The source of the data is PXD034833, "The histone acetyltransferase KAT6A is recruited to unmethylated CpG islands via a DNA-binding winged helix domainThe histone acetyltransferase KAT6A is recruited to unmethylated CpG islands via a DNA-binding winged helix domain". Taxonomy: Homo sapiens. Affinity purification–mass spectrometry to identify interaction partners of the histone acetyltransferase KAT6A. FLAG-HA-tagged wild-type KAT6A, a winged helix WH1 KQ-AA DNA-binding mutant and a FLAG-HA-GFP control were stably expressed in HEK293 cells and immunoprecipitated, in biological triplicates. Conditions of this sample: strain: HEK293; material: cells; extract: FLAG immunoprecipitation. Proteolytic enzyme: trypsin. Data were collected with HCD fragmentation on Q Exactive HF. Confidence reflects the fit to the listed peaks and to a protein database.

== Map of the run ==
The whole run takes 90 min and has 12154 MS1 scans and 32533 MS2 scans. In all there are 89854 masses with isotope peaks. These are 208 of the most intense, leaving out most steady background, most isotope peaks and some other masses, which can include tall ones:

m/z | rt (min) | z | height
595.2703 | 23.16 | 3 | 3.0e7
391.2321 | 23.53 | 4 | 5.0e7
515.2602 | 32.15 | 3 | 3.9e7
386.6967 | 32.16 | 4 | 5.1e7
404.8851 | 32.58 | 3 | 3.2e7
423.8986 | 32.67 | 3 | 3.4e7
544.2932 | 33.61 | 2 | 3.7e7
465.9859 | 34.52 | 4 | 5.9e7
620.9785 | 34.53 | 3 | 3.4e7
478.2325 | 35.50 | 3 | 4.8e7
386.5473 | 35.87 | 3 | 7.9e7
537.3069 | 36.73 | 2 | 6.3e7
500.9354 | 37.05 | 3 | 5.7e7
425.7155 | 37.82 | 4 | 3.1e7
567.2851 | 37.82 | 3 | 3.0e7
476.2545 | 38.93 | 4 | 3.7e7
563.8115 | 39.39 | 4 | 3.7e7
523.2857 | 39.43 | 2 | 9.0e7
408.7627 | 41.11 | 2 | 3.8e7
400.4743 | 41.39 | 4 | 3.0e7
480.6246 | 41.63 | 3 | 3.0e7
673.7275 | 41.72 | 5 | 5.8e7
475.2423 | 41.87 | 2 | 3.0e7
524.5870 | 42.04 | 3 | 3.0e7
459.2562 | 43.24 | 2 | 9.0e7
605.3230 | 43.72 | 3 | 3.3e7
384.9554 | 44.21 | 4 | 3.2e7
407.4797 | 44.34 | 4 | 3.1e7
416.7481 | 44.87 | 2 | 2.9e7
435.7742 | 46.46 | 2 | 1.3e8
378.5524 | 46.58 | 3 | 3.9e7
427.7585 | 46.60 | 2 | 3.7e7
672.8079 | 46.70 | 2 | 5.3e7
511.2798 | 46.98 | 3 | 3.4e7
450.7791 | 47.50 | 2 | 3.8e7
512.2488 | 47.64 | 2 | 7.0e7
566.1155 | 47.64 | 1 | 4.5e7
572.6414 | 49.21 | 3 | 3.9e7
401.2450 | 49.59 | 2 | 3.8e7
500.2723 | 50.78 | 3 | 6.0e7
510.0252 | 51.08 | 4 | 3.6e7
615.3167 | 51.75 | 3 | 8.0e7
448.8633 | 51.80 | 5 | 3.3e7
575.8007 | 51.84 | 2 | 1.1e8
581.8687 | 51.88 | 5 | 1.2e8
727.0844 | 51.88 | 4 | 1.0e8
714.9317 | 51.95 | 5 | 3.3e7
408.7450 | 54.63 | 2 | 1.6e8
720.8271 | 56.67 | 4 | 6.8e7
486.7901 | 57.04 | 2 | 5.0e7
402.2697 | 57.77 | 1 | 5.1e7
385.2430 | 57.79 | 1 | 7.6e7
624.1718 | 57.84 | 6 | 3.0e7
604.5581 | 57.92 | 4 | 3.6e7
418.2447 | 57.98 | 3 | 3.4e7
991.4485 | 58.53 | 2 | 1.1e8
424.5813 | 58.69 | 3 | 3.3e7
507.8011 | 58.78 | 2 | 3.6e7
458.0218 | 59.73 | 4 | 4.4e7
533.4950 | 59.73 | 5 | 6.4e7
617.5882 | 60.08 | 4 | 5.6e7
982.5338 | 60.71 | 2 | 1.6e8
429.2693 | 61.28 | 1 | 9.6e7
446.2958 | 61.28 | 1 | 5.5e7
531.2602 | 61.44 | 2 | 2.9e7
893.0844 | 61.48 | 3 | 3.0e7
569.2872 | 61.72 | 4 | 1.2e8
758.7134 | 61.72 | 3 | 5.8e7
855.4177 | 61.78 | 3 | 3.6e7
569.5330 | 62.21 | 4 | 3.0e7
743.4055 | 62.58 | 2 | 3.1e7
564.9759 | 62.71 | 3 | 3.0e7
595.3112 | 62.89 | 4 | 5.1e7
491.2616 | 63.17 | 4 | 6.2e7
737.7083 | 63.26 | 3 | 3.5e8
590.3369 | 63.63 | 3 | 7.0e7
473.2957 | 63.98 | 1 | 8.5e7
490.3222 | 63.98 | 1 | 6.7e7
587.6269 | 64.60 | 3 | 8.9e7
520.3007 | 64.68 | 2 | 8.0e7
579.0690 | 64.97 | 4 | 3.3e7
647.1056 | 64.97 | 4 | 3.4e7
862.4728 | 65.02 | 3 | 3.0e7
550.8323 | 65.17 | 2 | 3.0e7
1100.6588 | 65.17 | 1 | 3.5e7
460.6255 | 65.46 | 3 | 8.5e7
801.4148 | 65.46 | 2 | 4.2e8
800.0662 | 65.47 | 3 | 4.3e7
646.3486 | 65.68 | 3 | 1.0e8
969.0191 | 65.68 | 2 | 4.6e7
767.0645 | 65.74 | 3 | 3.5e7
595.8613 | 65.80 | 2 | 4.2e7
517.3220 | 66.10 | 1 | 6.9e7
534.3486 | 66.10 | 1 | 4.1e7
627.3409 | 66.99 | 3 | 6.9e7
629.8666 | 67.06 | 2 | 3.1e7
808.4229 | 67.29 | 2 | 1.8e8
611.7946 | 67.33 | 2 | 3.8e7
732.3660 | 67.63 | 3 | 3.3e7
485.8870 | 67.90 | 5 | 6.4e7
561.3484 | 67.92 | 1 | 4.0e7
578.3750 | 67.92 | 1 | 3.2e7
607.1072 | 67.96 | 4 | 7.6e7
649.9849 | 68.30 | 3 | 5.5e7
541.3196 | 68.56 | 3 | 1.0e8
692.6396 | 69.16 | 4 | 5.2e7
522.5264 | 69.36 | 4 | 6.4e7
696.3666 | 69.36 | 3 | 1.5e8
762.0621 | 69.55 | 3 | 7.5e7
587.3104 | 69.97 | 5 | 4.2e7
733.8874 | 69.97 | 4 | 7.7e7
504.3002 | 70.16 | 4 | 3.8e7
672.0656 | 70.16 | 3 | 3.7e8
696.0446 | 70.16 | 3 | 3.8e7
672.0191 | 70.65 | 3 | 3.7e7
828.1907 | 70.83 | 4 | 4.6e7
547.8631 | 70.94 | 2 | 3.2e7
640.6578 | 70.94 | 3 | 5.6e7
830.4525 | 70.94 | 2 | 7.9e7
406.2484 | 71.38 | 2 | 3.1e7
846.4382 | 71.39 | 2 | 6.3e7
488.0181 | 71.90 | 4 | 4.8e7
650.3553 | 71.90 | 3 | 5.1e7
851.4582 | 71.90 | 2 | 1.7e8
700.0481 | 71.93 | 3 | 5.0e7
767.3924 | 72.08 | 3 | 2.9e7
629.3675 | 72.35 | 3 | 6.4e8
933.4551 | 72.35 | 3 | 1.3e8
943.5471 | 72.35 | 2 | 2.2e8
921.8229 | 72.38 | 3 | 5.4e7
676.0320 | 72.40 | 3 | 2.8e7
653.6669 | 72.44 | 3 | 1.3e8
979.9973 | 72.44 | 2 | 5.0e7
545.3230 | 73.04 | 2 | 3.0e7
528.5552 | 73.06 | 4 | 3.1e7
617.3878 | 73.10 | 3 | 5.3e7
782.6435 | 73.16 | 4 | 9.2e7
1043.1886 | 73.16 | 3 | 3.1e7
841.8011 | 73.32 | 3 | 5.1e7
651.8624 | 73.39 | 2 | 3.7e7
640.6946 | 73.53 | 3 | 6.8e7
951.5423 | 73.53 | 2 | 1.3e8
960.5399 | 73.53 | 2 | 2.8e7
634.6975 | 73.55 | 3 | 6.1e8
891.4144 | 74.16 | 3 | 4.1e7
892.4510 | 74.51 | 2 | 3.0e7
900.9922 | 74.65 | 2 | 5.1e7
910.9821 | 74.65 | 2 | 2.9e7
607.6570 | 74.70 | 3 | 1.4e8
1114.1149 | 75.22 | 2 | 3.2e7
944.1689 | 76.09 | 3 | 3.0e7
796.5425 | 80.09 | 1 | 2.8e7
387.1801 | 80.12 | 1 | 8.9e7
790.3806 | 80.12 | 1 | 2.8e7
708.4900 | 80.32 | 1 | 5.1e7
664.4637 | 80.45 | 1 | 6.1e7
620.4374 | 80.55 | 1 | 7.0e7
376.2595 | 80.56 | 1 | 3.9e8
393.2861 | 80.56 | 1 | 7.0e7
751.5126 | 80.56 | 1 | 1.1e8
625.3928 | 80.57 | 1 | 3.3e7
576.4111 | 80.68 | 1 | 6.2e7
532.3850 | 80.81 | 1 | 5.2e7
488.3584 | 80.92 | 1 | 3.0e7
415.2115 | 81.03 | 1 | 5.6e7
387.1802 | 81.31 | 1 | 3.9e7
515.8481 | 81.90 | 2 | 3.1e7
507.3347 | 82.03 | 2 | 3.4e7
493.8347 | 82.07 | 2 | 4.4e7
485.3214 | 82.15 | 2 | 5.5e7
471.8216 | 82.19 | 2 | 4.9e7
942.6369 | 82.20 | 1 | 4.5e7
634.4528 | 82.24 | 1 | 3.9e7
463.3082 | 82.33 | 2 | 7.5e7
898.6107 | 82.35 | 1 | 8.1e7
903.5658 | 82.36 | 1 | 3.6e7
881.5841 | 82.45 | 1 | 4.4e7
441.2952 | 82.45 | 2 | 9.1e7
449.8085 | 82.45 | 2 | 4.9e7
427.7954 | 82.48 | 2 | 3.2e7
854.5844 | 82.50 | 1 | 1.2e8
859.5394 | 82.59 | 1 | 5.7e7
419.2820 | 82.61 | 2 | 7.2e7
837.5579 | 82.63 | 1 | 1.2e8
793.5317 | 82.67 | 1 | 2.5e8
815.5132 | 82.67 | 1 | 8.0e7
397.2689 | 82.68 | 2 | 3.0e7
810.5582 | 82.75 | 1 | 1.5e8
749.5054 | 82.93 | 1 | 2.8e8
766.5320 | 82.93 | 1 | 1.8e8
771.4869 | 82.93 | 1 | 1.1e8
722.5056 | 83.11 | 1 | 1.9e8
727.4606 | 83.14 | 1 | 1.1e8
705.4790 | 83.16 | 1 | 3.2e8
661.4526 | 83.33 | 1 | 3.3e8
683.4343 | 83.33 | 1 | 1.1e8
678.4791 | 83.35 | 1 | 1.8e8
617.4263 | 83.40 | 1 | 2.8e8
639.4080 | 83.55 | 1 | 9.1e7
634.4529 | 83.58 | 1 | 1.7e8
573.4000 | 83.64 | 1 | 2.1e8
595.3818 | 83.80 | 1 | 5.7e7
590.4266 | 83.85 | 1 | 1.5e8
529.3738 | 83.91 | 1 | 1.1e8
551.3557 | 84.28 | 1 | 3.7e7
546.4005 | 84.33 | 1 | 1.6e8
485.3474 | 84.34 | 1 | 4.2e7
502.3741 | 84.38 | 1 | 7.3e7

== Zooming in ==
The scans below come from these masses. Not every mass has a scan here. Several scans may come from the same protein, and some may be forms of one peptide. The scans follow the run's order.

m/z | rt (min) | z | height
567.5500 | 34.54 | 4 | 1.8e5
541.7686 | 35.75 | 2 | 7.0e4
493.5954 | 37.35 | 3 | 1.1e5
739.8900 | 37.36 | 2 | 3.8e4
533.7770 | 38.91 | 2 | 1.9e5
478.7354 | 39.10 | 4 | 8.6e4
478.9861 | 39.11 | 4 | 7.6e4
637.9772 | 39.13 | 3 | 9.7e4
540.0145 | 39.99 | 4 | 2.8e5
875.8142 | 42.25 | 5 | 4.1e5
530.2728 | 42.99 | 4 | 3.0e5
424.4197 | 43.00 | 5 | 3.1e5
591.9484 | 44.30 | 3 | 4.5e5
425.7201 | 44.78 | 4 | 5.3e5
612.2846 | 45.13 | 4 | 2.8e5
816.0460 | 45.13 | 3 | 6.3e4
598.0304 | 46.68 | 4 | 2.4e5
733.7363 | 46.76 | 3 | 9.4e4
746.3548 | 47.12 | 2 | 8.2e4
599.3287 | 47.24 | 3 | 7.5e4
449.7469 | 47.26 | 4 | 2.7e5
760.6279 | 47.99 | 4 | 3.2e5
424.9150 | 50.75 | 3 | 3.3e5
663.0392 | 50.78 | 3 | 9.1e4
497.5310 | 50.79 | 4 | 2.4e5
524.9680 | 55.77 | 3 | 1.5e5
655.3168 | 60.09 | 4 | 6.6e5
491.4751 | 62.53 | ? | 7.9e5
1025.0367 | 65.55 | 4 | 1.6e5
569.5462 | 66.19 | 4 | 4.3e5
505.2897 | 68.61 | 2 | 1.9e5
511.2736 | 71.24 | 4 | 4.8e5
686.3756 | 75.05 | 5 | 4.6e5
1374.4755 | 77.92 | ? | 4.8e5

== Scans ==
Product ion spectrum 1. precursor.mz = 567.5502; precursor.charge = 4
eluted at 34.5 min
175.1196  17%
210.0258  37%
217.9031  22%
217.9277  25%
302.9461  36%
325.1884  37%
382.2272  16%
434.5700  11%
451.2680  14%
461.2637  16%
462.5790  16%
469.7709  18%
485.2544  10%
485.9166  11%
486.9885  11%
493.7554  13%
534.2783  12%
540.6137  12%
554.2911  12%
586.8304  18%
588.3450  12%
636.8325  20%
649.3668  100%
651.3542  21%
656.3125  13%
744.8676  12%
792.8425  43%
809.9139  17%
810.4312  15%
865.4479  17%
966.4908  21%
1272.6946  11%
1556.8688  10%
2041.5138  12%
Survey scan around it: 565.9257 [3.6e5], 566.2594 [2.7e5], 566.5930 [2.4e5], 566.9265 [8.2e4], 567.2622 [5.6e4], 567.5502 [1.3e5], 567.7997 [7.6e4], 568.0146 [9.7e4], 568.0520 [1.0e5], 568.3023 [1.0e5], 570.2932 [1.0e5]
Ions assigned:
175.1196,y1
325.1884,y5^2+
434.5700,b11^3+
451.2680,y3
461.2637,b8-17^2+
469.7709,b8^2+
586.8304,b10^2+
649.3668,y5
651.3542,b11^2+
656.3125,y11-18^2+
809.9139,b14^2+
865.4479,y7
966.4908,y8
First choice: KVKREPAEPHETSEPTYLR
Confidence: highly likely
Runners-up: none in contention
From: Methylcytosine dioxygenase TET2 (TET2, Q6N021)

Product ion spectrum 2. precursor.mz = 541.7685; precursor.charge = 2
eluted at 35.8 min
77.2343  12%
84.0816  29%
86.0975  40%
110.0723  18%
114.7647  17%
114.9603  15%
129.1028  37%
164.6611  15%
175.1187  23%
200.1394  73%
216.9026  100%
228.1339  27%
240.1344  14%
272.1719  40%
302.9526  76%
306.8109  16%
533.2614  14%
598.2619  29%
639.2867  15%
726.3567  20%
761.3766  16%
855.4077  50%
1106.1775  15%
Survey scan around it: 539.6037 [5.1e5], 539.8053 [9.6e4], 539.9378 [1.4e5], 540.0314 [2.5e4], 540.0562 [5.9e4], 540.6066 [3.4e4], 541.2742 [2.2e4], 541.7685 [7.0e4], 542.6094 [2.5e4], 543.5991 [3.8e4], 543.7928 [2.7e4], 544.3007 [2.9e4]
Ions assigned:
84.0816,immonium K-17
86.0975,immonium L/I
175.1187,y1
200.1394,a2
228.1339,b2
533.2614,p-17^2+
598.2619,y4
726.3567,y5
761.3766,b6-18
855.4077,y6
First choice: NIEKMYER
Confidence: almost certain
Runners-up: none in contention
From: DNA-dependent protein kinase catalytic subunit (PRKDC, P78527)

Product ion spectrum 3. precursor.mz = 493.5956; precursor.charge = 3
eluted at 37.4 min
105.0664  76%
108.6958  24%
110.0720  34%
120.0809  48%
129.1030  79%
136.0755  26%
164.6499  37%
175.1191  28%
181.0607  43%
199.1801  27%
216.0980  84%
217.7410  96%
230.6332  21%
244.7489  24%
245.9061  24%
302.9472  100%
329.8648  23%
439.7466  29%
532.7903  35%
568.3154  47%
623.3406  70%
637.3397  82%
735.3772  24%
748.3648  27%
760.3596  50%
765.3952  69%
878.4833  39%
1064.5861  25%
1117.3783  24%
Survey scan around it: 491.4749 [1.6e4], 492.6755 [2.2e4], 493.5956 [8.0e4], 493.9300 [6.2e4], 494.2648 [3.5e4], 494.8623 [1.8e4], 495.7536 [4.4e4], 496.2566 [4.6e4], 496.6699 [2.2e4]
Ions assigned:
136.0755,immonium Y
175.1191,y1
216.0980,b2
439.7466,y7^2+
568.3154,y10^2+
623.3406,y11-18^2+
637.3397,y5
765.3952,y6
878.4833,y7
1064.5861,y9
First choice: SQQASVLQGYKNR
Confidence: almost certain
Runners-up: none in contention
From: Methylcytosine dioxygenase TET2 (TET2, Q6N021)

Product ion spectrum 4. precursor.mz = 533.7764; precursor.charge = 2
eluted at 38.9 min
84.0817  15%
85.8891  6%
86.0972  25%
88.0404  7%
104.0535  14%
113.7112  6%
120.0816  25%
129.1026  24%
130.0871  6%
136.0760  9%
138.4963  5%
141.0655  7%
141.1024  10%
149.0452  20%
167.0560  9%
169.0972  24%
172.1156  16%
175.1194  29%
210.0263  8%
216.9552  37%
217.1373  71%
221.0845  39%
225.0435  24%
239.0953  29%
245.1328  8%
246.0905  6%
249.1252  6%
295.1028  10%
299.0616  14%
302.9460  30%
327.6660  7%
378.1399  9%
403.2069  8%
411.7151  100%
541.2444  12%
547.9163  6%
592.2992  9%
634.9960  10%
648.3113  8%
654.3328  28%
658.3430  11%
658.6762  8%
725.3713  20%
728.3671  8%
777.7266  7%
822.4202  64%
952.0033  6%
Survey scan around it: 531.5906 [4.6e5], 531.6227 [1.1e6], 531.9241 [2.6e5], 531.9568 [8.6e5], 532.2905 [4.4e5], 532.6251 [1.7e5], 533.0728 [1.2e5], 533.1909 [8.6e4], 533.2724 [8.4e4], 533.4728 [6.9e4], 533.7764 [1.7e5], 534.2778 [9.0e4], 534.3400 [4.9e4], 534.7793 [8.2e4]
Ions assigned:
86.0972,immonium L/I
88.0404,immonium D
104.0535,immonium M
141.1024,PA-28 internal
169.0972,PA internal
175.1194,y1
217.1373,a2
245.1328,b2
327.6660,y5^2+
403.2069,y7-17^2+
411.7151,y7^2+
541.2444,y4
648.3113,PALNHD internal
654.3328,y5
725.3713,y6
822.4202,y7
First choice: MLPALNHDR
Confidence: almost certain
Runners-up: none in contention
From: Methylcytosine dioxygenase TET2 (TET2, Q6N021)

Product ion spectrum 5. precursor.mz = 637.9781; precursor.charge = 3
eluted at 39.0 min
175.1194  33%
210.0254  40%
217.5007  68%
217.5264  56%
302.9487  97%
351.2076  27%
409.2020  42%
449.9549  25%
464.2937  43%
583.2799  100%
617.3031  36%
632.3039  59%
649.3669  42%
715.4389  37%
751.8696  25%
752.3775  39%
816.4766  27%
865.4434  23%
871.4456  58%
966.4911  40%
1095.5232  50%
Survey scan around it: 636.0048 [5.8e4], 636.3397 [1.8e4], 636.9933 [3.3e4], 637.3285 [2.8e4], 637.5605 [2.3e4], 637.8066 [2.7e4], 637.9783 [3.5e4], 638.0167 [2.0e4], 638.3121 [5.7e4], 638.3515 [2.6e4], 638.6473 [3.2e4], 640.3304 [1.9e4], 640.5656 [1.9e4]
Compared with scan 1, this peptide measures about 355.26 Da lighter. The peaks in common include scan 1's y1, y5, y7 and y8. Moved by the same mass, divided by the ion's charge: scan 1's b10^2+ to 409.2020 (b7^2+ here).
Ions assigned:
175.1194,y1
409.2020,b7^2+
583.2799,b5
632.3039,p-17^3+
649.3669,y5
865.4434,y7
966.4911,y8
First choice: REPAEPHETSEPTYLR
Confidence: highly likely
Runners-up: none in contention
From: Methylcytosine dioxygenase TET2 (TET2, Q6N021)

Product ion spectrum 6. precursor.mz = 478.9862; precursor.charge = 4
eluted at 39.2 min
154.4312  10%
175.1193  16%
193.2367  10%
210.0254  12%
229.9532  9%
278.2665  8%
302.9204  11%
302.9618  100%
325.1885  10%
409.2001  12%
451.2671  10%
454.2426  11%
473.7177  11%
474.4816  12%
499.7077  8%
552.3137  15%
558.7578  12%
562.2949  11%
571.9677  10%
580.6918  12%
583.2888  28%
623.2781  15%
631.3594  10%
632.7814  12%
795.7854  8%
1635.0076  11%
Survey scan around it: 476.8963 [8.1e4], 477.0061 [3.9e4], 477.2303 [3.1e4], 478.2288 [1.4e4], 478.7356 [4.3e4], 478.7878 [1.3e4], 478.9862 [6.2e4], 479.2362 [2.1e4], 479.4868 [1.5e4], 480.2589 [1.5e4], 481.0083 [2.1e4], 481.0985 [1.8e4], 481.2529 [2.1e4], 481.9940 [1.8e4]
Ions assigned:
175.1193,y1
325.1885,y5^2+
409.2001,b7^2+
451.2671,y3
454.2426,b4
473.7177,b8^2+
474.4816,p-17^4+
552.3137,y4
558.7578,b10-18^2+
583.2888,b5
623.2781,b11-18^2+
631.3594,y5-18
First choice: REPAEPHETSEPTYLR as its M+1 isotope
Confidence: almost certain
Runners-up: none in contention
From: Methylcytosine dioxygenase TET2 (TET2, Q6N021)

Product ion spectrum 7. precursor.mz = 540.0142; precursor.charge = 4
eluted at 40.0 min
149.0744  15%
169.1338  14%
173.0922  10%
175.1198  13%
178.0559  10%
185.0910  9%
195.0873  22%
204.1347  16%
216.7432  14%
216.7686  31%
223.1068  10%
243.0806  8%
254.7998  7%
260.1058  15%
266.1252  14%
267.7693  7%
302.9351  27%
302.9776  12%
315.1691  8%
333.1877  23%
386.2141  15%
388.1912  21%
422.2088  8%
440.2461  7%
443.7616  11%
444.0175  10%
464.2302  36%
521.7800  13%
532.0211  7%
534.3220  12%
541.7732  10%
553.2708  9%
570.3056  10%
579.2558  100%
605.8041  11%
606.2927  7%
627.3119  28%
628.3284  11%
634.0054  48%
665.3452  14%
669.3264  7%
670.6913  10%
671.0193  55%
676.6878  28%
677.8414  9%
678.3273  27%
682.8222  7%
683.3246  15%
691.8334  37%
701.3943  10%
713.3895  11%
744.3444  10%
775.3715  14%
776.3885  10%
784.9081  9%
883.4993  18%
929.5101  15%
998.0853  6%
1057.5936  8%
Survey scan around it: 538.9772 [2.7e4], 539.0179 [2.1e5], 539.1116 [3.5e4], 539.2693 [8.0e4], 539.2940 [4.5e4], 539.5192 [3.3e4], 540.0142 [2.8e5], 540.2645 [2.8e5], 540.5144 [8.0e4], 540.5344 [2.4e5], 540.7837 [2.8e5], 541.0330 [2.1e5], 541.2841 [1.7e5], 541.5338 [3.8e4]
Ions assigned:
173.0922,b2
175.1198,y1
333.1877,y3
386.2141,b4
388.1912,y7^2+
464.2302,y4
579.2558,y5
627.3119,b12^2+
678.3273,y6
682.8222,b13-18^2+
683.3246,b13-17^2+
691.8334,b13^2+
775.3715,y7
First choice: TAGRPGKENINDEPVDMSAR
Confidence: highly likely
Runners-up: none in contention
From: Transcriptional repressor p66-beta (GATAD2B, Q8WXI9)

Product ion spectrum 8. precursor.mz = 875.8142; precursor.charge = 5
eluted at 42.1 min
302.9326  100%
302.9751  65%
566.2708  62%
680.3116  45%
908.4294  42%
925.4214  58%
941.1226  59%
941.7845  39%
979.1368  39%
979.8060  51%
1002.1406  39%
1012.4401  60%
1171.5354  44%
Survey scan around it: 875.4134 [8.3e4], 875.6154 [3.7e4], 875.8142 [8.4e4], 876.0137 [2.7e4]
Ions assigned:
566.2708,y4
680.3116,y5
925.4214,y8
1012.4401,y9
First choice: QPPQPQQQQRPQQQQPHHPQTESVNSYSASGSTNPYMR as its M+3 isotope
Confidence: about even
Runners-up: none in contention
From: Methylcytosine dioxygenase TET2 (TET2, Q6N021), if the peptide is right

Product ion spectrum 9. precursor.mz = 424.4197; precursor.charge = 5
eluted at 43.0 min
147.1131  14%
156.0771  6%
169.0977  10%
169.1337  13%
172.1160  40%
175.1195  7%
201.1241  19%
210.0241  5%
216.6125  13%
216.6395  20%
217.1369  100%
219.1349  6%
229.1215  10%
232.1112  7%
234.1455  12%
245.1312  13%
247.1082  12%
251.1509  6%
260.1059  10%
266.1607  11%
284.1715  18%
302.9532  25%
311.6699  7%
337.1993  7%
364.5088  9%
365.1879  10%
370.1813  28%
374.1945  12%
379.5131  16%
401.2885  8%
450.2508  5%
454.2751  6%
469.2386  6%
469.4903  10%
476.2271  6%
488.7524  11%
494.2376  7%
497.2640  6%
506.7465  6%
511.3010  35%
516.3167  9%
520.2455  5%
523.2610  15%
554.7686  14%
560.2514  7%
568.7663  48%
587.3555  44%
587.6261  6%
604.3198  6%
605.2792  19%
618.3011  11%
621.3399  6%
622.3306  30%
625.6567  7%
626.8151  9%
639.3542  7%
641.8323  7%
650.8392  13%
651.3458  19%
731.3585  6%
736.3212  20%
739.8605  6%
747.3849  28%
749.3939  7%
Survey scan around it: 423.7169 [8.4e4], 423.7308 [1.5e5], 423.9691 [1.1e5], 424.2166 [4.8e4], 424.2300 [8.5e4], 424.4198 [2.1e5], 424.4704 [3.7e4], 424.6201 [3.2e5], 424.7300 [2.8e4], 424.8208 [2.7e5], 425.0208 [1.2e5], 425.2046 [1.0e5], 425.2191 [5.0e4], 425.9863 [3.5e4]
Ions assigned:
147.1131,y1
217.1369,a2
245.1312,b2
266.1607,y2-18
284.1715,y2
311.6699,y6-17^2+
454.2751,y4
511.3010,y5
622.3306,b6-18
639.3542,y6
731.3585,b13-18^2+
739.8605,y13^2+
First choice: MLPALNHDRTAC[Carbamidomethyl]VQGGLHK
Confidence: highly likely
Runners-up: none in contention
From: Methylcytosine dioxygenase TET2 (TET2, Q6N021)

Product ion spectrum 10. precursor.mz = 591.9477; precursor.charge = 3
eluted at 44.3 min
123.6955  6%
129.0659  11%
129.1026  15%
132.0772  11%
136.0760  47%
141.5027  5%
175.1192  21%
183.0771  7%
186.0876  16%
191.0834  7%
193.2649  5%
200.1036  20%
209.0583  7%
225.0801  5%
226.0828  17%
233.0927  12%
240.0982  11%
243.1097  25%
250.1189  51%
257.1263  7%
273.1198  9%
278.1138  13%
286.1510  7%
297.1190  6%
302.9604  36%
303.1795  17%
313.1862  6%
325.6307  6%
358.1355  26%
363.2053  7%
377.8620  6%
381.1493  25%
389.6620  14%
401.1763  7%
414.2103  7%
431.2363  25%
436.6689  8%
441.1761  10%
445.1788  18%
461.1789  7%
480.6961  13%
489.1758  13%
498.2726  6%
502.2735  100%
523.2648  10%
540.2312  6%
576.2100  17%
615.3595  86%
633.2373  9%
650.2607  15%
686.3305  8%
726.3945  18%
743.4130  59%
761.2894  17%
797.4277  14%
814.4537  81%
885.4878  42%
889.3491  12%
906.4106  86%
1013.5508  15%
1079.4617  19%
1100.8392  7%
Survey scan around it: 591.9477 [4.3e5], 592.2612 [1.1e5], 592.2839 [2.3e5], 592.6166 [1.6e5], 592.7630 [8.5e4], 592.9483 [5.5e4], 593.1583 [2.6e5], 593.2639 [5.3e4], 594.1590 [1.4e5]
Ions assigned:
175.1192,y1
186.0876,GQ internal
200.1036,QA internal
226.0828,b2-17
243.1097,b2
257.1263,QQ internal
273.1198,SGQ internal
286.1510,y2-17
303.1795,y2
313.1862,AQL internal
358.1355,b3
401.1763,SGQQ internal
414.2103,y3-17
431.2363,y3
461.1789,a4
489.1758,b4
502.2735,y4
576.2100,b5
615.3595,y5
633.2373,b6
726.3945,y6-17
743.4130,y6
761.2894,b7
797.4277,y7-17
814.4537,y7
885.4878,y8
889.3491,b8
1013.5508,y9
First choice: NQDMSGQQAAQLAQQR
Confidence: almost certain
Runners-up: none in contention
From: Methylcytosine dioxygenase TET2 (TET2, Q6N021)
Another precursor seems to contribute: NYYGYQGYR/2 at m/z 592.26, with b2 278.1138, b3 441.1761, y4 523.2648, y5 686.3305, y7 906.4106

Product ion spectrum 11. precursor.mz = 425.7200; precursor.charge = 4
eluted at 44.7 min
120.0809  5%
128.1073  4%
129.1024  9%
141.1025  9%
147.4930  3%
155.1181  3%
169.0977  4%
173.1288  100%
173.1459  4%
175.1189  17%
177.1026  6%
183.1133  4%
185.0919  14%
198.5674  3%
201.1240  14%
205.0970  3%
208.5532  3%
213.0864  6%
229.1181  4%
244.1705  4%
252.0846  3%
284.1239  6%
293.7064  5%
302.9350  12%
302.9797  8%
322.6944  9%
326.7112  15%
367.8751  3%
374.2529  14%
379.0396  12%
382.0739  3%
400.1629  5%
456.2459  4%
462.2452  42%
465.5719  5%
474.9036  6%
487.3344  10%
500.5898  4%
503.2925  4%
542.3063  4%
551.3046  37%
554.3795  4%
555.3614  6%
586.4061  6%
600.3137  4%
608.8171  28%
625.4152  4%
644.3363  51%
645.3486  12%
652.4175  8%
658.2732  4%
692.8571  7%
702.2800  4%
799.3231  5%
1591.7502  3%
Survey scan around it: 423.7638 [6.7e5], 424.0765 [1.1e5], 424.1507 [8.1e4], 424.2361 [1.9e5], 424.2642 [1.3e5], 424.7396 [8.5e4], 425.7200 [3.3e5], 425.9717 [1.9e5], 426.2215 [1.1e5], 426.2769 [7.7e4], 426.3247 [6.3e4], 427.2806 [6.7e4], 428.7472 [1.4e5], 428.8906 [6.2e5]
Ions assigned:
141.1025,PA-28 internal
169.0977,PA internal
173.1288,a2
175.1189,y1
183.1133,b2-18
185.0919,DP-28 internal
201.1240,b2
213.0864,DP internal
229.1181,LD internal
244.1705,y4^2+
284.1239,DPA internal
293.7064,y5^2+
367.8751,y9^3+
374.2529,y3
462.2452,y12^3+
487.3344,y4
500.5898,y13^3+
542.3063,y9-18^2+
551.3046,y9^2+
586.4061,y5
600.3137,y10-17^2+
608.8171,y10^2+
644.3363,y11^2+
692.8571,y12^2+
First choice: SLDPADERDDVLAKR
Confidence: almost certain
Runners-up: none in contention
From: Transcriptional repressor p66-beta (GATAD2B, Q8WXI9)
Another precursor seems to contribute: RVGLKAPGIIPR/3 at m/z 426.28, with b5 554.3795, y5 555.3614, b6 625.4152, y6 652.4175

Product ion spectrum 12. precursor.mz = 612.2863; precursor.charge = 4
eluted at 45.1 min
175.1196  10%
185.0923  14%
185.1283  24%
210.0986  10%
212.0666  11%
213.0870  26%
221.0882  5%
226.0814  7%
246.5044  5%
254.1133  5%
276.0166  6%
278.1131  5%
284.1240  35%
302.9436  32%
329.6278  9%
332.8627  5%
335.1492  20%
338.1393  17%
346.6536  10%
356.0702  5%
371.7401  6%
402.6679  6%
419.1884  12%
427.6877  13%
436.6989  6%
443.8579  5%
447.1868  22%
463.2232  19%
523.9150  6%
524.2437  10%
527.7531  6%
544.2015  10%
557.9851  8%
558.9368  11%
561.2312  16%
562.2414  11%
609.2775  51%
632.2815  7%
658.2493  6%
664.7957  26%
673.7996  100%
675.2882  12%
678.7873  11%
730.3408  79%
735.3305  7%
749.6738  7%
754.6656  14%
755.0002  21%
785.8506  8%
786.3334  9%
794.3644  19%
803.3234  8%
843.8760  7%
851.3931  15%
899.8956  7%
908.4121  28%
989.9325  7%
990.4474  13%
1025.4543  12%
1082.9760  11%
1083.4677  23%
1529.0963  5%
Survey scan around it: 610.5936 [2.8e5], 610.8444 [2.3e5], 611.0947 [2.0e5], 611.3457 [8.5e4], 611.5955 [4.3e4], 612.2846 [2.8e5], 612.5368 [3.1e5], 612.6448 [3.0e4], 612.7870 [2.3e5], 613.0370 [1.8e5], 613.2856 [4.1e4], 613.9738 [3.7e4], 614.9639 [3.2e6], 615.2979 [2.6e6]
Ions assigned:
175.1196,y1
185.0923,PD-28 internal
185.1283,b2
213.0870,PD internal
278.1131,YN internal
284.1240,APD internal
335.1492,y2
447.1868,PDAY internal
463.2232,y7^2+
527.7531,y8^2+
561.2312,PDAYN internal
609.2775,y9^2+
632.2815,y5
664.7957,y10-18^2+
673.7996,y10^2+
730.3408,y11^2+
754.6656,y18^3+
755.0002,y18^3+ M+1
785.8506,y12-17^2+
794.3644,y12^2+
851.3931,y13^2+
899.8956,y14-17^2+
908.4121,y14^2+
989.9325,y15^2+
1025.4543,y16^2+
1082.9760,y17^2+
First choice: LAPDAYNNQIEYEHRAPEC[Carbamidomethyl]R
Confidence: almost certain
Runners-up: none in contention
From: Methylcytosine dioxygenase TET2 (TET2, Q6N021)

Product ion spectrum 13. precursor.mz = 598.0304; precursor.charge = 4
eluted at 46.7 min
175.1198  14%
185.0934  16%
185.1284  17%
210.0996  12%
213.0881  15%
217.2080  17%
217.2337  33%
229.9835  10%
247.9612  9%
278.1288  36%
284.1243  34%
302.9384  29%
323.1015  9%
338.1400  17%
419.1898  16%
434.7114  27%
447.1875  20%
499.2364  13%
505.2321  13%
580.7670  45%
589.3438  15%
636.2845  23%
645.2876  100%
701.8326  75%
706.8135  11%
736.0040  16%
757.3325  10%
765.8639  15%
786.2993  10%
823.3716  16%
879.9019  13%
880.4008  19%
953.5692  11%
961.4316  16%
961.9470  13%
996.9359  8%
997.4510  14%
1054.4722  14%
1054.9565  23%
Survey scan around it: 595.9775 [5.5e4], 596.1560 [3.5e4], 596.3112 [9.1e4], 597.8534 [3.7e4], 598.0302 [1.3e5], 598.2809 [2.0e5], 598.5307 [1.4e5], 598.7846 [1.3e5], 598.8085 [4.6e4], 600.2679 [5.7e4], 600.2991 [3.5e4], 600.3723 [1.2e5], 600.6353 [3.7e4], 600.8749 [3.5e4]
Relative to scan 12, the neutral mass is about 57.02 Da lighter. Recurring here: scan 12's b2 and y1. Moved by the same mass, divided by the ion's charge: that scan's y2 to 278.1288, y7^2+ to 434.7114, y8^2+ to 499.2364, y9^2+ to 580.7670, y10^2+ to 645.2876.
Ions assigned:
175.1198,y1
185.0934,PD-28 internal
185.1284,b2
213.0881,PD internal
278.1288,y2
284.1243,APD internal
434.7114,y7^2+
447.1875,PDAY internal
499.2364,y8^2+
580.7670,y9^2+
636.2845,y10-18^2+
645.2876,y10^2+
701.8326,y11^2+
757.3325,y12-17^2+
765.8639,y12^2+
879.9019,y14^2+
880.4008,y14^2+ M+1
961.4316,y15^2+
996.9359,y16^2+
997.4510,y8
1054.4722,y17^2+
First choice: LAPDAYNNQIEYEHRAPECR
Confidence: almost certain
Runners-up: none in contention
From: Methylcytosine dioxygenase TET2 (TET2, Q6N021)

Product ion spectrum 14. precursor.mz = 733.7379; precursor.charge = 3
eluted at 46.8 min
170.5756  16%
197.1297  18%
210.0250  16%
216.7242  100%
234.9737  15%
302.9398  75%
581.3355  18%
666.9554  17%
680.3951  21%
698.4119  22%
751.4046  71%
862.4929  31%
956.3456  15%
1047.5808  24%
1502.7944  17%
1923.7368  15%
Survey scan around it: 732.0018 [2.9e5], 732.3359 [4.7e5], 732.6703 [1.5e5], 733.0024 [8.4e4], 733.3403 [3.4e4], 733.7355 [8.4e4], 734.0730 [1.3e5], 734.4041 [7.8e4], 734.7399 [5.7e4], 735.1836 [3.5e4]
Ions assigned:
197.1297,b2
581.3355,b6-18
680.3951,b7-18
698.4119,b7
751.4046,y14^2+
862.4929,y8
1047.5808,y10
First choice: VPSLTTVPQTQGQTTAQKVSK
Confidence: about even
Runners-up: none in contention
From: Kinesin-like protein KIFC1 (KIFC1, Q9BW19), if the peptide is right

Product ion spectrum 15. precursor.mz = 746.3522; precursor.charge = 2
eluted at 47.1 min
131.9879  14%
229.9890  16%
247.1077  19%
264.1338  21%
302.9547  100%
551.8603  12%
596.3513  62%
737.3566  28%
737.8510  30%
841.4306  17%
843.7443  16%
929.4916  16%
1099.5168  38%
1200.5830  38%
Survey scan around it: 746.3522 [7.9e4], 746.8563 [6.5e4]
Ions assigned:
264.1338,a2
596.3513,y6
737.3566,p-18^2+
737.8510,p-17^2+
841.4306,y8
1099.5168,y11
1200.5830,y12
First choice: QYTGNSNMPGGLPR
Confidence: highly likely
Runners-up: none in contention
From: Methylcytosine dioxygenase TET2 (TET2, Q6N021)

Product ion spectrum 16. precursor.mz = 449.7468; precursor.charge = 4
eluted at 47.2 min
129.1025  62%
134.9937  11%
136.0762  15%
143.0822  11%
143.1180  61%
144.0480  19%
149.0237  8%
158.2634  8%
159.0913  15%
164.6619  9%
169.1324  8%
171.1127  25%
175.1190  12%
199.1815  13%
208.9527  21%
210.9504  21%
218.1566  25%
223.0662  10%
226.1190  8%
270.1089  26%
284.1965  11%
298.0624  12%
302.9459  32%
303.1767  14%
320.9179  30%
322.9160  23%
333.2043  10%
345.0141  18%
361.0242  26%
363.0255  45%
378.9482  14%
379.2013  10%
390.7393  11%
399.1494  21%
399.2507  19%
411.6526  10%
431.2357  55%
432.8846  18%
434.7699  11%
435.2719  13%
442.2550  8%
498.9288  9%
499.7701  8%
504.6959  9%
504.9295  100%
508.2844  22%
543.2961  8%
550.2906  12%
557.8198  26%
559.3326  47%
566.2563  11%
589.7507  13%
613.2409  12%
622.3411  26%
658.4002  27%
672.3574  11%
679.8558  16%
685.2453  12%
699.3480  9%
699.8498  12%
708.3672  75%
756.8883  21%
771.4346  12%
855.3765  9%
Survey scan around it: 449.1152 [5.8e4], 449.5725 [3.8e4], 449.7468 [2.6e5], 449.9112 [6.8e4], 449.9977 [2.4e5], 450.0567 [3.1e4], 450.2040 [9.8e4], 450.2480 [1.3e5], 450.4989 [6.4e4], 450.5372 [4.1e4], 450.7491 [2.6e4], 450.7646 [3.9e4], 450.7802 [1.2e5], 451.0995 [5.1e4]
Ions assigned:
143.0822,AA internal
143.1180,a2
171.1127,b2
175.1190,y1
270.1089,PGD internal
284.1965,b3
303.1767,y3
378.9482,y15^4+
379.2013,y15^4+ M+1
399.1494,PGDE internal
431.2357,y5
442.2550,y9-17^2+
499.7701,y10-17^2+
504.9295,y15^3+
508.2844,y10^2+
557.8198,y11^2+
559.3326,y6
622.3411,y12^2+
658.4002,y7
679.8558,y13^2+
699.8498,y14-17^2+
708.3672,y14^2+
756.8883,y15^2+
First choice: LGLPGDEVDNKVKGAAGR
Confidence: almost certain
Runners-up: none in contention
From: DNA-dependent protein kinase catalytic subunit (PRKDC, P78527)

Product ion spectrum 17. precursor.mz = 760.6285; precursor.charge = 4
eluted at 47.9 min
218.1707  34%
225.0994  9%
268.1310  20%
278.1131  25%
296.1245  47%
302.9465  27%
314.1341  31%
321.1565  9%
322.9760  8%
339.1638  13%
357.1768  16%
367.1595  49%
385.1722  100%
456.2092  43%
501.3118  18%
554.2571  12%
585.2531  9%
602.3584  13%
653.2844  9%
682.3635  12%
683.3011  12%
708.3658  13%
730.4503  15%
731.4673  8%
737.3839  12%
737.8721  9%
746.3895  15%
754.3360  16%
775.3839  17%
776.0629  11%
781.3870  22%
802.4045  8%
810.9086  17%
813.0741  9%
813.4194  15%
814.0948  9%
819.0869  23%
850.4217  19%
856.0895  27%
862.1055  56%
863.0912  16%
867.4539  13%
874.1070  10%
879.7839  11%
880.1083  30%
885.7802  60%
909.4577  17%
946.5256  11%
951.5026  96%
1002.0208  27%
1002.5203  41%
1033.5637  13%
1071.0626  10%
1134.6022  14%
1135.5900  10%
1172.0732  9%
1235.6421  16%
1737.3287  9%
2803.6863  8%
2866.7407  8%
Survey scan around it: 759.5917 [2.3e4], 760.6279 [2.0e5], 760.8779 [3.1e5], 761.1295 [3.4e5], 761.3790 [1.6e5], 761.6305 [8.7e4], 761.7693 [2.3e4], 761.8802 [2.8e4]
Ions assigned:
225.0994,SH internal
296.1245,b3-18
314.1341,b3
357.1768,a4
367.1595,b4-18
385.1722,b4
456.2092,b5
501.3118,y4
585.2531,b6
602.3584,y5
682.3635,y12^2+
730.4503,y6
737.3839,y13-18^2+
737.8721,y13-17^2+
746.3895,y13^2+
781.3870,y21^3+
802.4045,y14-17^2+
810.9086,y14^2+
819.0869,y22^3+
862.1055,y23^3+
867.4539,y15^2+
885.7802,y24^3+
909.4577,y25^3+
946.5256,y8
951.5026,y17^2+
1002.0208,y18^2+
1002.5203,y18^2+ M+1
1033.5637,y9
1134.6022,y10
1235.6421,y11
First choice: [Gln->pyro-Glu]-QTTAAELDSHTPALEQQTTSSEKTPTKR
Confidence: almost certain
Runners-up: none in contention
From: Methylcytosine dioxygenase TET2 (TET2, Q6N021)

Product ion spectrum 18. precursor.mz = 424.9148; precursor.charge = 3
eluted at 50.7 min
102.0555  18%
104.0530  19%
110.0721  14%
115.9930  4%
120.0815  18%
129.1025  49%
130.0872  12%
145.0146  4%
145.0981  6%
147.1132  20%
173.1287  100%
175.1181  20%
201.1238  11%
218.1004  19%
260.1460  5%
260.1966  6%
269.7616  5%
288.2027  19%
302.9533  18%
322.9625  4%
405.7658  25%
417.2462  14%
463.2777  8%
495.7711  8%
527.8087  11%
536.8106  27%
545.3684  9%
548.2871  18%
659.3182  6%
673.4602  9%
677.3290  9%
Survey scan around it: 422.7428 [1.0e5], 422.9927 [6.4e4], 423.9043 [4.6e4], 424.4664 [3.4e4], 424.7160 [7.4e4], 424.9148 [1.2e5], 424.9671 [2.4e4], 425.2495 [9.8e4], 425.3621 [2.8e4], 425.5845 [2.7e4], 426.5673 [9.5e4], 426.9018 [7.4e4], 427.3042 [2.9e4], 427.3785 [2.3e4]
Ions assigned:
110.0721,immonium H
120.0815,immonium F
129.1025,y1-18
130.0872,y1-17
147.1132,y1
173.1287,a2
201.1238,b2
260.1966,y2
405.7658,y7^2+
463.2777,y8^2+
527.8087,y9-18^2+
536.8106,y9^2+
545.3684,y5
673.4602,y6
First choice: SLFDHKALTLK
Confidence: almost certain
Runners-up: none in contention
From: Methylcytosine dioxygenase TET2 (TET2, Q6N021)

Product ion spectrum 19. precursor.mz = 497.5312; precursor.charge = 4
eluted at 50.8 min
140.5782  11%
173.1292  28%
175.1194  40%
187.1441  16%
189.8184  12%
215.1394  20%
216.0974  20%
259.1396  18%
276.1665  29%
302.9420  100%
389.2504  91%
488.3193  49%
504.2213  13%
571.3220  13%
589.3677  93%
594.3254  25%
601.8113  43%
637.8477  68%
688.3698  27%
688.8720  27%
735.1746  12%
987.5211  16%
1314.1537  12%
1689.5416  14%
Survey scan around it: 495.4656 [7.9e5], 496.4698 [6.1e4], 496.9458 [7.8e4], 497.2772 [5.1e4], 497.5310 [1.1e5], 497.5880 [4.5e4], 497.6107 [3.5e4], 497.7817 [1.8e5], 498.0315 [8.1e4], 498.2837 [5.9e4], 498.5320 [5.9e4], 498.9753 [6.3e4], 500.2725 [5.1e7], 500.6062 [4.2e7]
Ions assigned:
175.1194,y1
187.1441,LT-28 internal
215.1394,LT internal
216.0974,b2
259.1396,y2-17
276.1665,y2
389.2504,y3
488.3193,y4
571.3220,b5
589.3677,y5
601.8113,b11^2+
First choice: SQKQVKVEMSGPVTVLTR
Confidence: highly likely
Runners-up: none in contention
From: Methylcytosine dioxygenase TET2 (TET2, Q6N021)

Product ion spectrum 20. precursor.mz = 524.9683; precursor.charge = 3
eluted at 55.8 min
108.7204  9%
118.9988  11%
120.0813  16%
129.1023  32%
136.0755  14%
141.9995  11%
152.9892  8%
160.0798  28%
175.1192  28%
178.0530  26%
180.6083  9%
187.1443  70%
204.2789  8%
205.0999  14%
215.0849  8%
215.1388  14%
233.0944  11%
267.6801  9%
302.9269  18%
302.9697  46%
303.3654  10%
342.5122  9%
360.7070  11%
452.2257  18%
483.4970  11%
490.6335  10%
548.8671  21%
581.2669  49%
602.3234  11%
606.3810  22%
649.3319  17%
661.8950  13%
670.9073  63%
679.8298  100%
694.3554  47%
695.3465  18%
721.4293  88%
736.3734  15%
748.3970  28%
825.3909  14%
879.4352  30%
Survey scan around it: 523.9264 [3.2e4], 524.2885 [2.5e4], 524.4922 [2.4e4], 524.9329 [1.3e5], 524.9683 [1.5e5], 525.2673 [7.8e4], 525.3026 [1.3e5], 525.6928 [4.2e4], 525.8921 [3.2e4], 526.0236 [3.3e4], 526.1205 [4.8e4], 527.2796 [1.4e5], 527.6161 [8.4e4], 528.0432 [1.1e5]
Ions assigned:
175.1192,y1
205.0999,a2
215.0849,b2-18
233.0944,b2
548.8671,y9^2+
606.3810,y10^2+
661.8950,y11-18^2+
670.9073,y11^2+
721.4293,y12^2+
First choice: MTEDALRLNLLKR
Confidence: highly likely
Runners-up: none in contention
From: Transcriptional repressor p66-beta (GATAD2B, Q8WXI9)
Another precursor seems to contribute: TLYRDVMLENYR/3 at m/z 524.93, with b2 215.1388, y3 452.2257, y4 581.2669, b5 649.3319, y5 694.3554, b6 748.3970, y6 825.3909, b7 879.4352

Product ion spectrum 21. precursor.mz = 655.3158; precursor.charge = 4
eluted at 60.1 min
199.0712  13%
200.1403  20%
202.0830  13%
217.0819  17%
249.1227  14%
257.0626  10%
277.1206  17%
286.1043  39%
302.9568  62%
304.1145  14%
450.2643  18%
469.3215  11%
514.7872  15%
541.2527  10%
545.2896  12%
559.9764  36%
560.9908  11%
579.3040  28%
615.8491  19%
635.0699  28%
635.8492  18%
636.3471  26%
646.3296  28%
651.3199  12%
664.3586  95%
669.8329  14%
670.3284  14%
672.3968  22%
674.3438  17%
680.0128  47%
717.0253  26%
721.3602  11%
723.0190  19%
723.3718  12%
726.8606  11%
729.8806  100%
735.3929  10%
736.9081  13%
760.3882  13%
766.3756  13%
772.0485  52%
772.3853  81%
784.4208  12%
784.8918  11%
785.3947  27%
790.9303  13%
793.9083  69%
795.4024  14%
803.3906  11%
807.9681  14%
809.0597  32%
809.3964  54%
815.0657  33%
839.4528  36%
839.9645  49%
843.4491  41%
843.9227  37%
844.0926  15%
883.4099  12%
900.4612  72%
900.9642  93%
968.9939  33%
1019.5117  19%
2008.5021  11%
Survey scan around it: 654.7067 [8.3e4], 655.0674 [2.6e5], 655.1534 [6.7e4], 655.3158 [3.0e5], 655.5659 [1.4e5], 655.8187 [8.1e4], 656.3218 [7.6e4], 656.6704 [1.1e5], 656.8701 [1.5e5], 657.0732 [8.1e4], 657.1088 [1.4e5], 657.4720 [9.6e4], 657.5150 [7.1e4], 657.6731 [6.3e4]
Ions assigned:
199.0712,SE-18 internal
217.0819,SE internal
249.1227,EF-28 internal
277.1206,EF internal
286.1043,b3-18
304.1145,b3
450.2643,y7^2+
514.7872,y8^2+
579.3040,y9^2+
635.8492,y10^2+
636.3471,y10^2+ M+1
646.3296,y16^3+
664.3586,y11^2+
672.3968,y5
680.0128,y17^3+
721.3602,y12-17^2+
723.0190,y18^3+
729.8806,y12^2+
772.0485,y19^3+
772.3853,y19^3+ M+1
784.8918,y13-18^2+
785.3947,y13-17^2+
793.9083,y13^2+
815.0657,y20^3+
843.4491,y14^2+
900.4612,y15^2+
900.9642,y15^2+ M+1
968.9939,y16^2+
1019.5117,y17^2+
First choice: SSEFETHNVQMGLEEVQNINRR as its M+1 isotope
Confidence: almost certain
Runners-up: none in contention
From: Methylcytosine dioxygenase TET2 (TET2, Q6N021)

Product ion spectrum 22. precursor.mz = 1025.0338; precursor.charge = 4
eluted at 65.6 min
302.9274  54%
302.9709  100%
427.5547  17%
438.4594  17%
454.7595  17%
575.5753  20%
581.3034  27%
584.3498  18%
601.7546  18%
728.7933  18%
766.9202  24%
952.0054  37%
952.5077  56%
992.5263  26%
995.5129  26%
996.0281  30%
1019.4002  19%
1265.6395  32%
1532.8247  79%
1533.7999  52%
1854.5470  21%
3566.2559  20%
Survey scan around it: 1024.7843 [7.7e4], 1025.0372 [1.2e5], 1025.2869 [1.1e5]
Ions assigned:
581.3034,y10-17^2+
766.9202,y14^2+
952.0054,y18^2+
952.5077,b16-18^2+
992.5263,y8
995.5129,y19^2+
1265.6395,y11
1532.8247,y14
First choice: ALQQEQEIEQRLQQQAALSPTTAPAVSSVSKQETIMR as its M+2 isotope
Confidence: about even
Runners-up: none in contention
From: Transcriptional repressor p66-beta (GATAD2B, Q8WXI9), if the peptide is right

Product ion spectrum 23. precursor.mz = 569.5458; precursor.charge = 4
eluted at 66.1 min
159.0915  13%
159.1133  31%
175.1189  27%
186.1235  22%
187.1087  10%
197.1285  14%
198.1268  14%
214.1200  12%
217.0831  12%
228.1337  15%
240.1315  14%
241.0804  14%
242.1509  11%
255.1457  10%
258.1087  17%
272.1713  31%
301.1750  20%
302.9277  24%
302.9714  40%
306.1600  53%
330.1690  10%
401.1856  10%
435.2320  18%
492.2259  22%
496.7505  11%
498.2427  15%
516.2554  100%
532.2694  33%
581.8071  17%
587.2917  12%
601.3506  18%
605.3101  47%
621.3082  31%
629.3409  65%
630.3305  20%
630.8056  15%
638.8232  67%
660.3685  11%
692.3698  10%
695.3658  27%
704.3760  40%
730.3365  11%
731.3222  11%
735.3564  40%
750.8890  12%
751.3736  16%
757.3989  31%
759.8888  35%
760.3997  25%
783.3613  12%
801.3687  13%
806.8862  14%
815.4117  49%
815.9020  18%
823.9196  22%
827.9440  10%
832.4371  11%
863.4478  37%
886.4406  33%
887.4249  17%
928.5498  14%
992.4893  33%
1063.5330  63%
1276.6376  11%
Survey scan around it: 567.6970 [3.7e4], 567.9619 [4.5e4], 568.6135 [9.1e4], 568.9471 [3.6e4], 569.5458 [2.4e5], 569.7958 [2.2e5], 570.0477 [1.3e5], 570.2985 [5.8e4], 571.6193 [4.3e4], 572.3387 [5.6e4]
Ions assigned:
159.0915,immonium W
175.1189,y1
186.1235,b2
214.1200,NV internal
228.1337,IN internal
242.1509,IQ internal
255.1457,y2-17
258.1087,QE internal
272.1713,y2
435.2320,y3
496.7505,y7^2+
498.2427,b5-18
516.2554,b5
532.2694,y8^2+
581.8071,y9^2+
621.3082,y4
629.3409,b6
638.8232,y10^2+
695.3658,y11^2+
735.3564,y5
750.8890,y12-18^2+
751.3736,y12-17^2+
757.3989,b7
759.8888,y12^2+
815.4117,y13-17^2+
823.9196,y13^2+
863.4478,y6
886.4406,b8
992.4893,y7
1063.5330,y8
1276.6376,y10
First choice: KGGSWIQEINVAEKNWYPR
Confidence: almost certain
Runners-up: none in contention
From: DNA-dependent protein kinase catalytic subunit (PRKDC, P78527)

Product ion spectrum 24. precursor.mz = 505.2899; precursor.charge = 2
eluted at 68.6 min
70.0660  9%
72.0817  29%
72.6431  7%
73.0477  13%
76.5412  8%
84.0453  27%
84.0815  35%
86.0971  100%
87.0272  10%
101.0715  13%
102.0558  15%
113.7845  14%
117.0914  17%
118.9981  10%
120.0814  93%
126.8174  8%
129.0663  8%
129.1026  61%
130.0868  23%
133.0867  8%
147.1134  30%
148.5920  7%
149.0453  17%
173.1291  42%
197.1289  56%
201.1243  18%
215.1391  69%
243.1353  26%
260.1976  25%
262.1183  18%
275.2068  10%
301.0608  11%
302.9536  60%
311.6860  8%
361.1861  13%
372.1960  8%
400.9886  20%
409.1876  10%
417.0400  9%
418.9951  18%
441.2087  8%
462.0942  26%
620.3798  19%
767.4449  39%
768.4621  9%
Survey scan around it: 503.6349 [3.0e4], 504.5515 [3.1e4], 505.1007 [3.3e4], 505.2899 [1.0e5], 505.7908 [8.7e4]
Ions assigned:
72.0817,immonium V
84.0453,immonium E-18
84.0815,immonium K-17
86.0971,immonium L/I
102.0558,a1
120.0814,immonium F
129.1026,y1-18
130.0868,y1-17
147.1134,y1
215.1391,a2
243.1353,b2
260.1976,y2
262.1183,FN internal
361.1861,NFV internal
372.1960,b3-18
409.1876,FNF internal
620.3798,y5
767.4449,y6
First choice: EIFNFVLK
Confidence: more likely than not
Runners-up: none in contention
From: DNA-dependent protein kinase catalytic subunit (PRKDC, P78527), if the peptide is right

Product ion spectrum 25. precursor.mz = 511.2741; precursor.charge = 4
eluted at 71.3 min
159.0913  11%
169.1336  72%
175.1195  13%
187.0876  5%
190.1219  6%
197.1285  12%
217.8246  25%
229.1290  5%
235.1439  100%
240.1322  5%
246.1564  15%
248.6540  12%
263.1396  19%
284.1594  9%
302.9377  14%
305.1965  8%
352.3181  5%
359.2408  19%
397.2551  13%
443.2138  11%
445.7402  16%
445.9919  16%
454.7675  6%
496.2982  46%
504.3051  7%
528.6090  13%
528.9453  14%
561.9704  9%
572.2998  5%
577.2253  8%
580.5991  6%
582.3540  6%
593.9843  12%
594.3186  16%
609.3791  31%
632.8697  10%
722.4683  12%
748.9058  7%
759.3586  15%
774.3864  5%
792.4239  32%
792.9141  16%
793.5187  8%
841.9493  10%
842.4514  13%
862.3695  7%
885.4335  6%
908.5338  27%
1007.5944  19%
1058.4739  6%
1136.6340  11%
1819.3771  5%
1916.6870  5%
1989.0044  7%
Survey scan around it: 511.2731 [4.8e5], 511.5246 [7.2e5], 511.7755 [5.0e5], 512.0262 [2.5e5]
Ions assigned:
169.1336,VP-28 internal
175.1195,y1
197.1285,VP internal
229.1290,y2-17
235.1439,a2
246.1564,y2
248.6540,y4^2+
263.1396,b2
284.1594,PVS internal
305.1965,y5^2+
359.2408,y3
397.2551,y7^2+
445.7402,y16^4+
445.9919,y16^4+ M+1
454.7675,y8^2+
496.2982,y4
504.3051,y9^2+
528.6090,y14^3+
528.9453,y14^3+ M+1
593.9843,y16^3+
594.3186,y16^3+ M+1
609.3791,y5
632.8697,y11^2+
722.4683,y6
748.9058,y13^2+
792.4239,y14^2+
793.5187,y7
841.9493,y15^2+
842.4514,y15^2+ M+1
908.5338,y8
1007.5944,y9
1136.6340,y10
First choice: YVPVSCEKEVDALLHLAR
Confidence: almost certain
Runners-up: none in contention
From: Kinesin-like protein KIFC1 (KIFC1, Q9BW19)

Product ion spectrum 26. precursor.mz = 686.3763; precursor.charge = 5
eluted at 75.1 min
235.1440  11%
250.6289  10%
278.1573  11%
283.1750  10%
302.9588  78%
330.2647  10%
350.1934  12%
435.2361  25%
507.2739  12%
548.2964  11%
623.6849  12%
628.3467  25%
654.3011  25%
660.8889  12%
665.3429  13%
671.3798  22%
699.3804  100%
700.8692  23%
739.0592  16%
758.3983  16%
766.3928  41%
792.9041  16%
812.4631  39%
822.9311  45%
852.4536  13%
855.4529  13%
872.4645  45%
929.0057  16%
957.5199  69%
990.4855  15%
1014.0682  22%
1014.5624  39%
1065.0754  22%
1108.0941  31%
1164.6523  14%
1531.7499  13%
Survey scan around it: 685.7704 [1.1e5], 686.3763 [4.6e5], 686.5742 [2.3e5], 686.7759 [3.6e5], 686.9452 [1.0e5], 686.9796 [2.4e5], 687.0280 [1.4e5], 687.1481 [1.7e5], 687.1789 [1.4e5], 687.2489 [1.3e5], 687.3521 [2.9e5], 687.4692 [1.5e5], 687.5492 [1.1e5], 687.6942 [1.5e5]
Ions assigned:
350.1934,b6^2+
435.2361,y3
507.2739,b9^2+
628.3467,b5
665.3429,y11^2+
671.3798,a6
699.3804,b6
700.8692,y12^2+
758.3983,y6
766.3928,y13^2+
812.4631,b7
822.9311,y14^2+
872.4645,y15^2+
929.0057,y16^2+
957.5199,y17^2+
1014.0682,y18^2+
1014.5624,b19^2+
1108.0941,y20^2+
1164.6523,y21^2+
First choice: LRETQAINSSLSTLGLVIMALSNKESHVPYR
Confidence: almost certain
Runners-up: none in contention
From: Kinesin-like protein KIFC1 (KIFC1, Q9BW19)

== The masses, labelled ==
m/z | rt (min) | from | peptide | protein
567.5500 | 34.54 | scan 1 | KVKREPAEPHETSEPTYLR | TET2
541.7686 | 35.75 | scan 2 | NIEKMYER | PRKDC
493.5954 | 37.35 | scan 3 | SQQASVLQGYKNR | TET2
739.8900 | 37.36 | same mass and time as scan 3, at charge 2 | SQQASVLQGYKNR | TET2
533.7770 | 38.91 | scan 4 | MLPALNHDR | TET2
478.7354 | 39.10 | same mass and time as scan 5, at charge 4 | REPAEPHETSEPTYLR | TET2
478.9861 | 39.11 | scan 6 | REPAEPHETSEPTYLR as its M+1 isotope | TET2
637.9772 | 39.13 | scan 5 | REPAEPHETSEPTYLR | TET2
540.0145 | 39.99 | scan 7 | TAGRPGKENINDEPVDMSAR | GATAD2B
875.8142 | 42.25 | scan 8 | QPPQPQQQQRPQQQQPHHPQTESVNSYSASGSTNPYMR as its M+3 isotope (uncertain) | TET2, if the peptide is right
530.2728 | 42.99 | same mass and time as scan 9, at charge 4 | MLPALNHDRTAC[Carbamidomethyl]VQGGLHK | TET2
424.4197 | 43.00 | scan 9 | MLPALNHDRTAC[Carbamidomethyl]VQGGLHK | TET2
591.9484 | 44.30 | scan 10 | NQDMSGQQAAQLAQQR | TET2
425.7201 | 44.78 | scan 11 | SLDPADERDDVLAKR | GATAD2B
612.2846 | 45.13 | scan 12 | LAPDAYNNQIEYEHRAPEC[Carbamidomethyl]R | TET2
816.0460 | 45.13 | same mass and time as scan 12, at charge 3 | LAPDAYNNQIEYEHRAPEC[Carbamidomethyl]R | TET2
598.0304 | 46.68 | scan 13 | LAPDAYNNQIEYEHRAPECR | TET2
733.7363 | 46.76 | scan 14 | VPSLTTVPQTQGQTTAQKVSK (uncertain) | KIFC1, if the peptide is right
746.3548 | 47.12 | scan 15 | QYTGNSNMPGGLPR | TET2
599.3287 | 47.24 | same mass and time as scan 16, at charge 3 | LGLPGDEVDNKVKGAAGR | PRKDC
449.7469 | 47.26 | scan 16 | LGLPGDEVDNKVKGAAGR | PRKDC
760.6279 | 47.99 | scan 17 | [Gln->pyro-Glu]-QTTAAELDSHTPALEQQTTSSEKTPTKR | TET2
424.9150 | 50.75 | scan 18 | SLFDHKALTLK | TET2
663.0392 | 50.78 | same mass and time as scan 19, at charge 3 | SQKQVKVEMSGPVTVLTR | TET2
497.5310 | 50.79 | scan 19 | SQKQVKVEMSGPVTVLTR | TET2
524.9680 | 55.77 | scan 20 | MTEDALRLNLLKR | GATAD2B
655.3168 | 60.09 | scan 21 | SSEFETHNVQMGLEEVQNINRR as its M+1 isotope | TET2
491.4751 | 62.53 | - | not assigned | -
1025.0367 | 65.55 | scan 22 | ALQQEQEIEQRLQQQAALSPTTAPAVSSVSKQETIMR as its M+2 isotope (only a guess) | GATAD2B, if the peptide is right
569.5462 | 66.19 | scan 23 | KGGSWIQEINVAEKNWYPR | PRKDC
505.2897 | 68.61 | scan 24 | EIFNFVLK (uncertain) | PRKDC, if the peptide is right
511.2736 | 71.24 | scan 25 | YVPVSCEKEVDALLHLAR | KIFC1
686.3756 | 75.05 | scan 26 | LRETQAINSSLSTLGLVIMALSNKESHVPYR | KIFC1
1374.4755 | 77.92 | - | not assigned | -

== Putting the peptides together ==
- Scans 1, 3, 4, 5, 6, 9, 10, 12, 13, 15, 17, 18, 19 and 21: 12 peptides of Methylcytosine dioxygenase TET2 (TET2, Q6N021). These scans cover residues 604-617, 794-815, 890-918, 1039-1095, 1340-1359, 1800-1818 and 1948-1966 of its 2002 residues. Scan 8 may belong here too.
- Scans 2, 16 and 23: 3 peptides of DNA-dependent protein kinase catalytic subunit (PRKDC, P78527). These scans cover residues 2705-2722, 3605-3612 and 4023-4041 of its 4128 residues. Scan 24 may belong here too.
- Scans 7, 11 and 20: 3 peptides of Transcriptional repressor p66-beta (GATAD2B, Q8WXI9). These scans cover residues 4-31 and 91-110 of its 593 residues. Scan 22 may belong here too.
- Scans 25 and 26: 2 peptides of Kinesin-like protein KIFC1 (KIFC1, Q9BW19). These scans cover residues 504-521 and 586-616 of its 673 residues. Scan 14 may belong here too.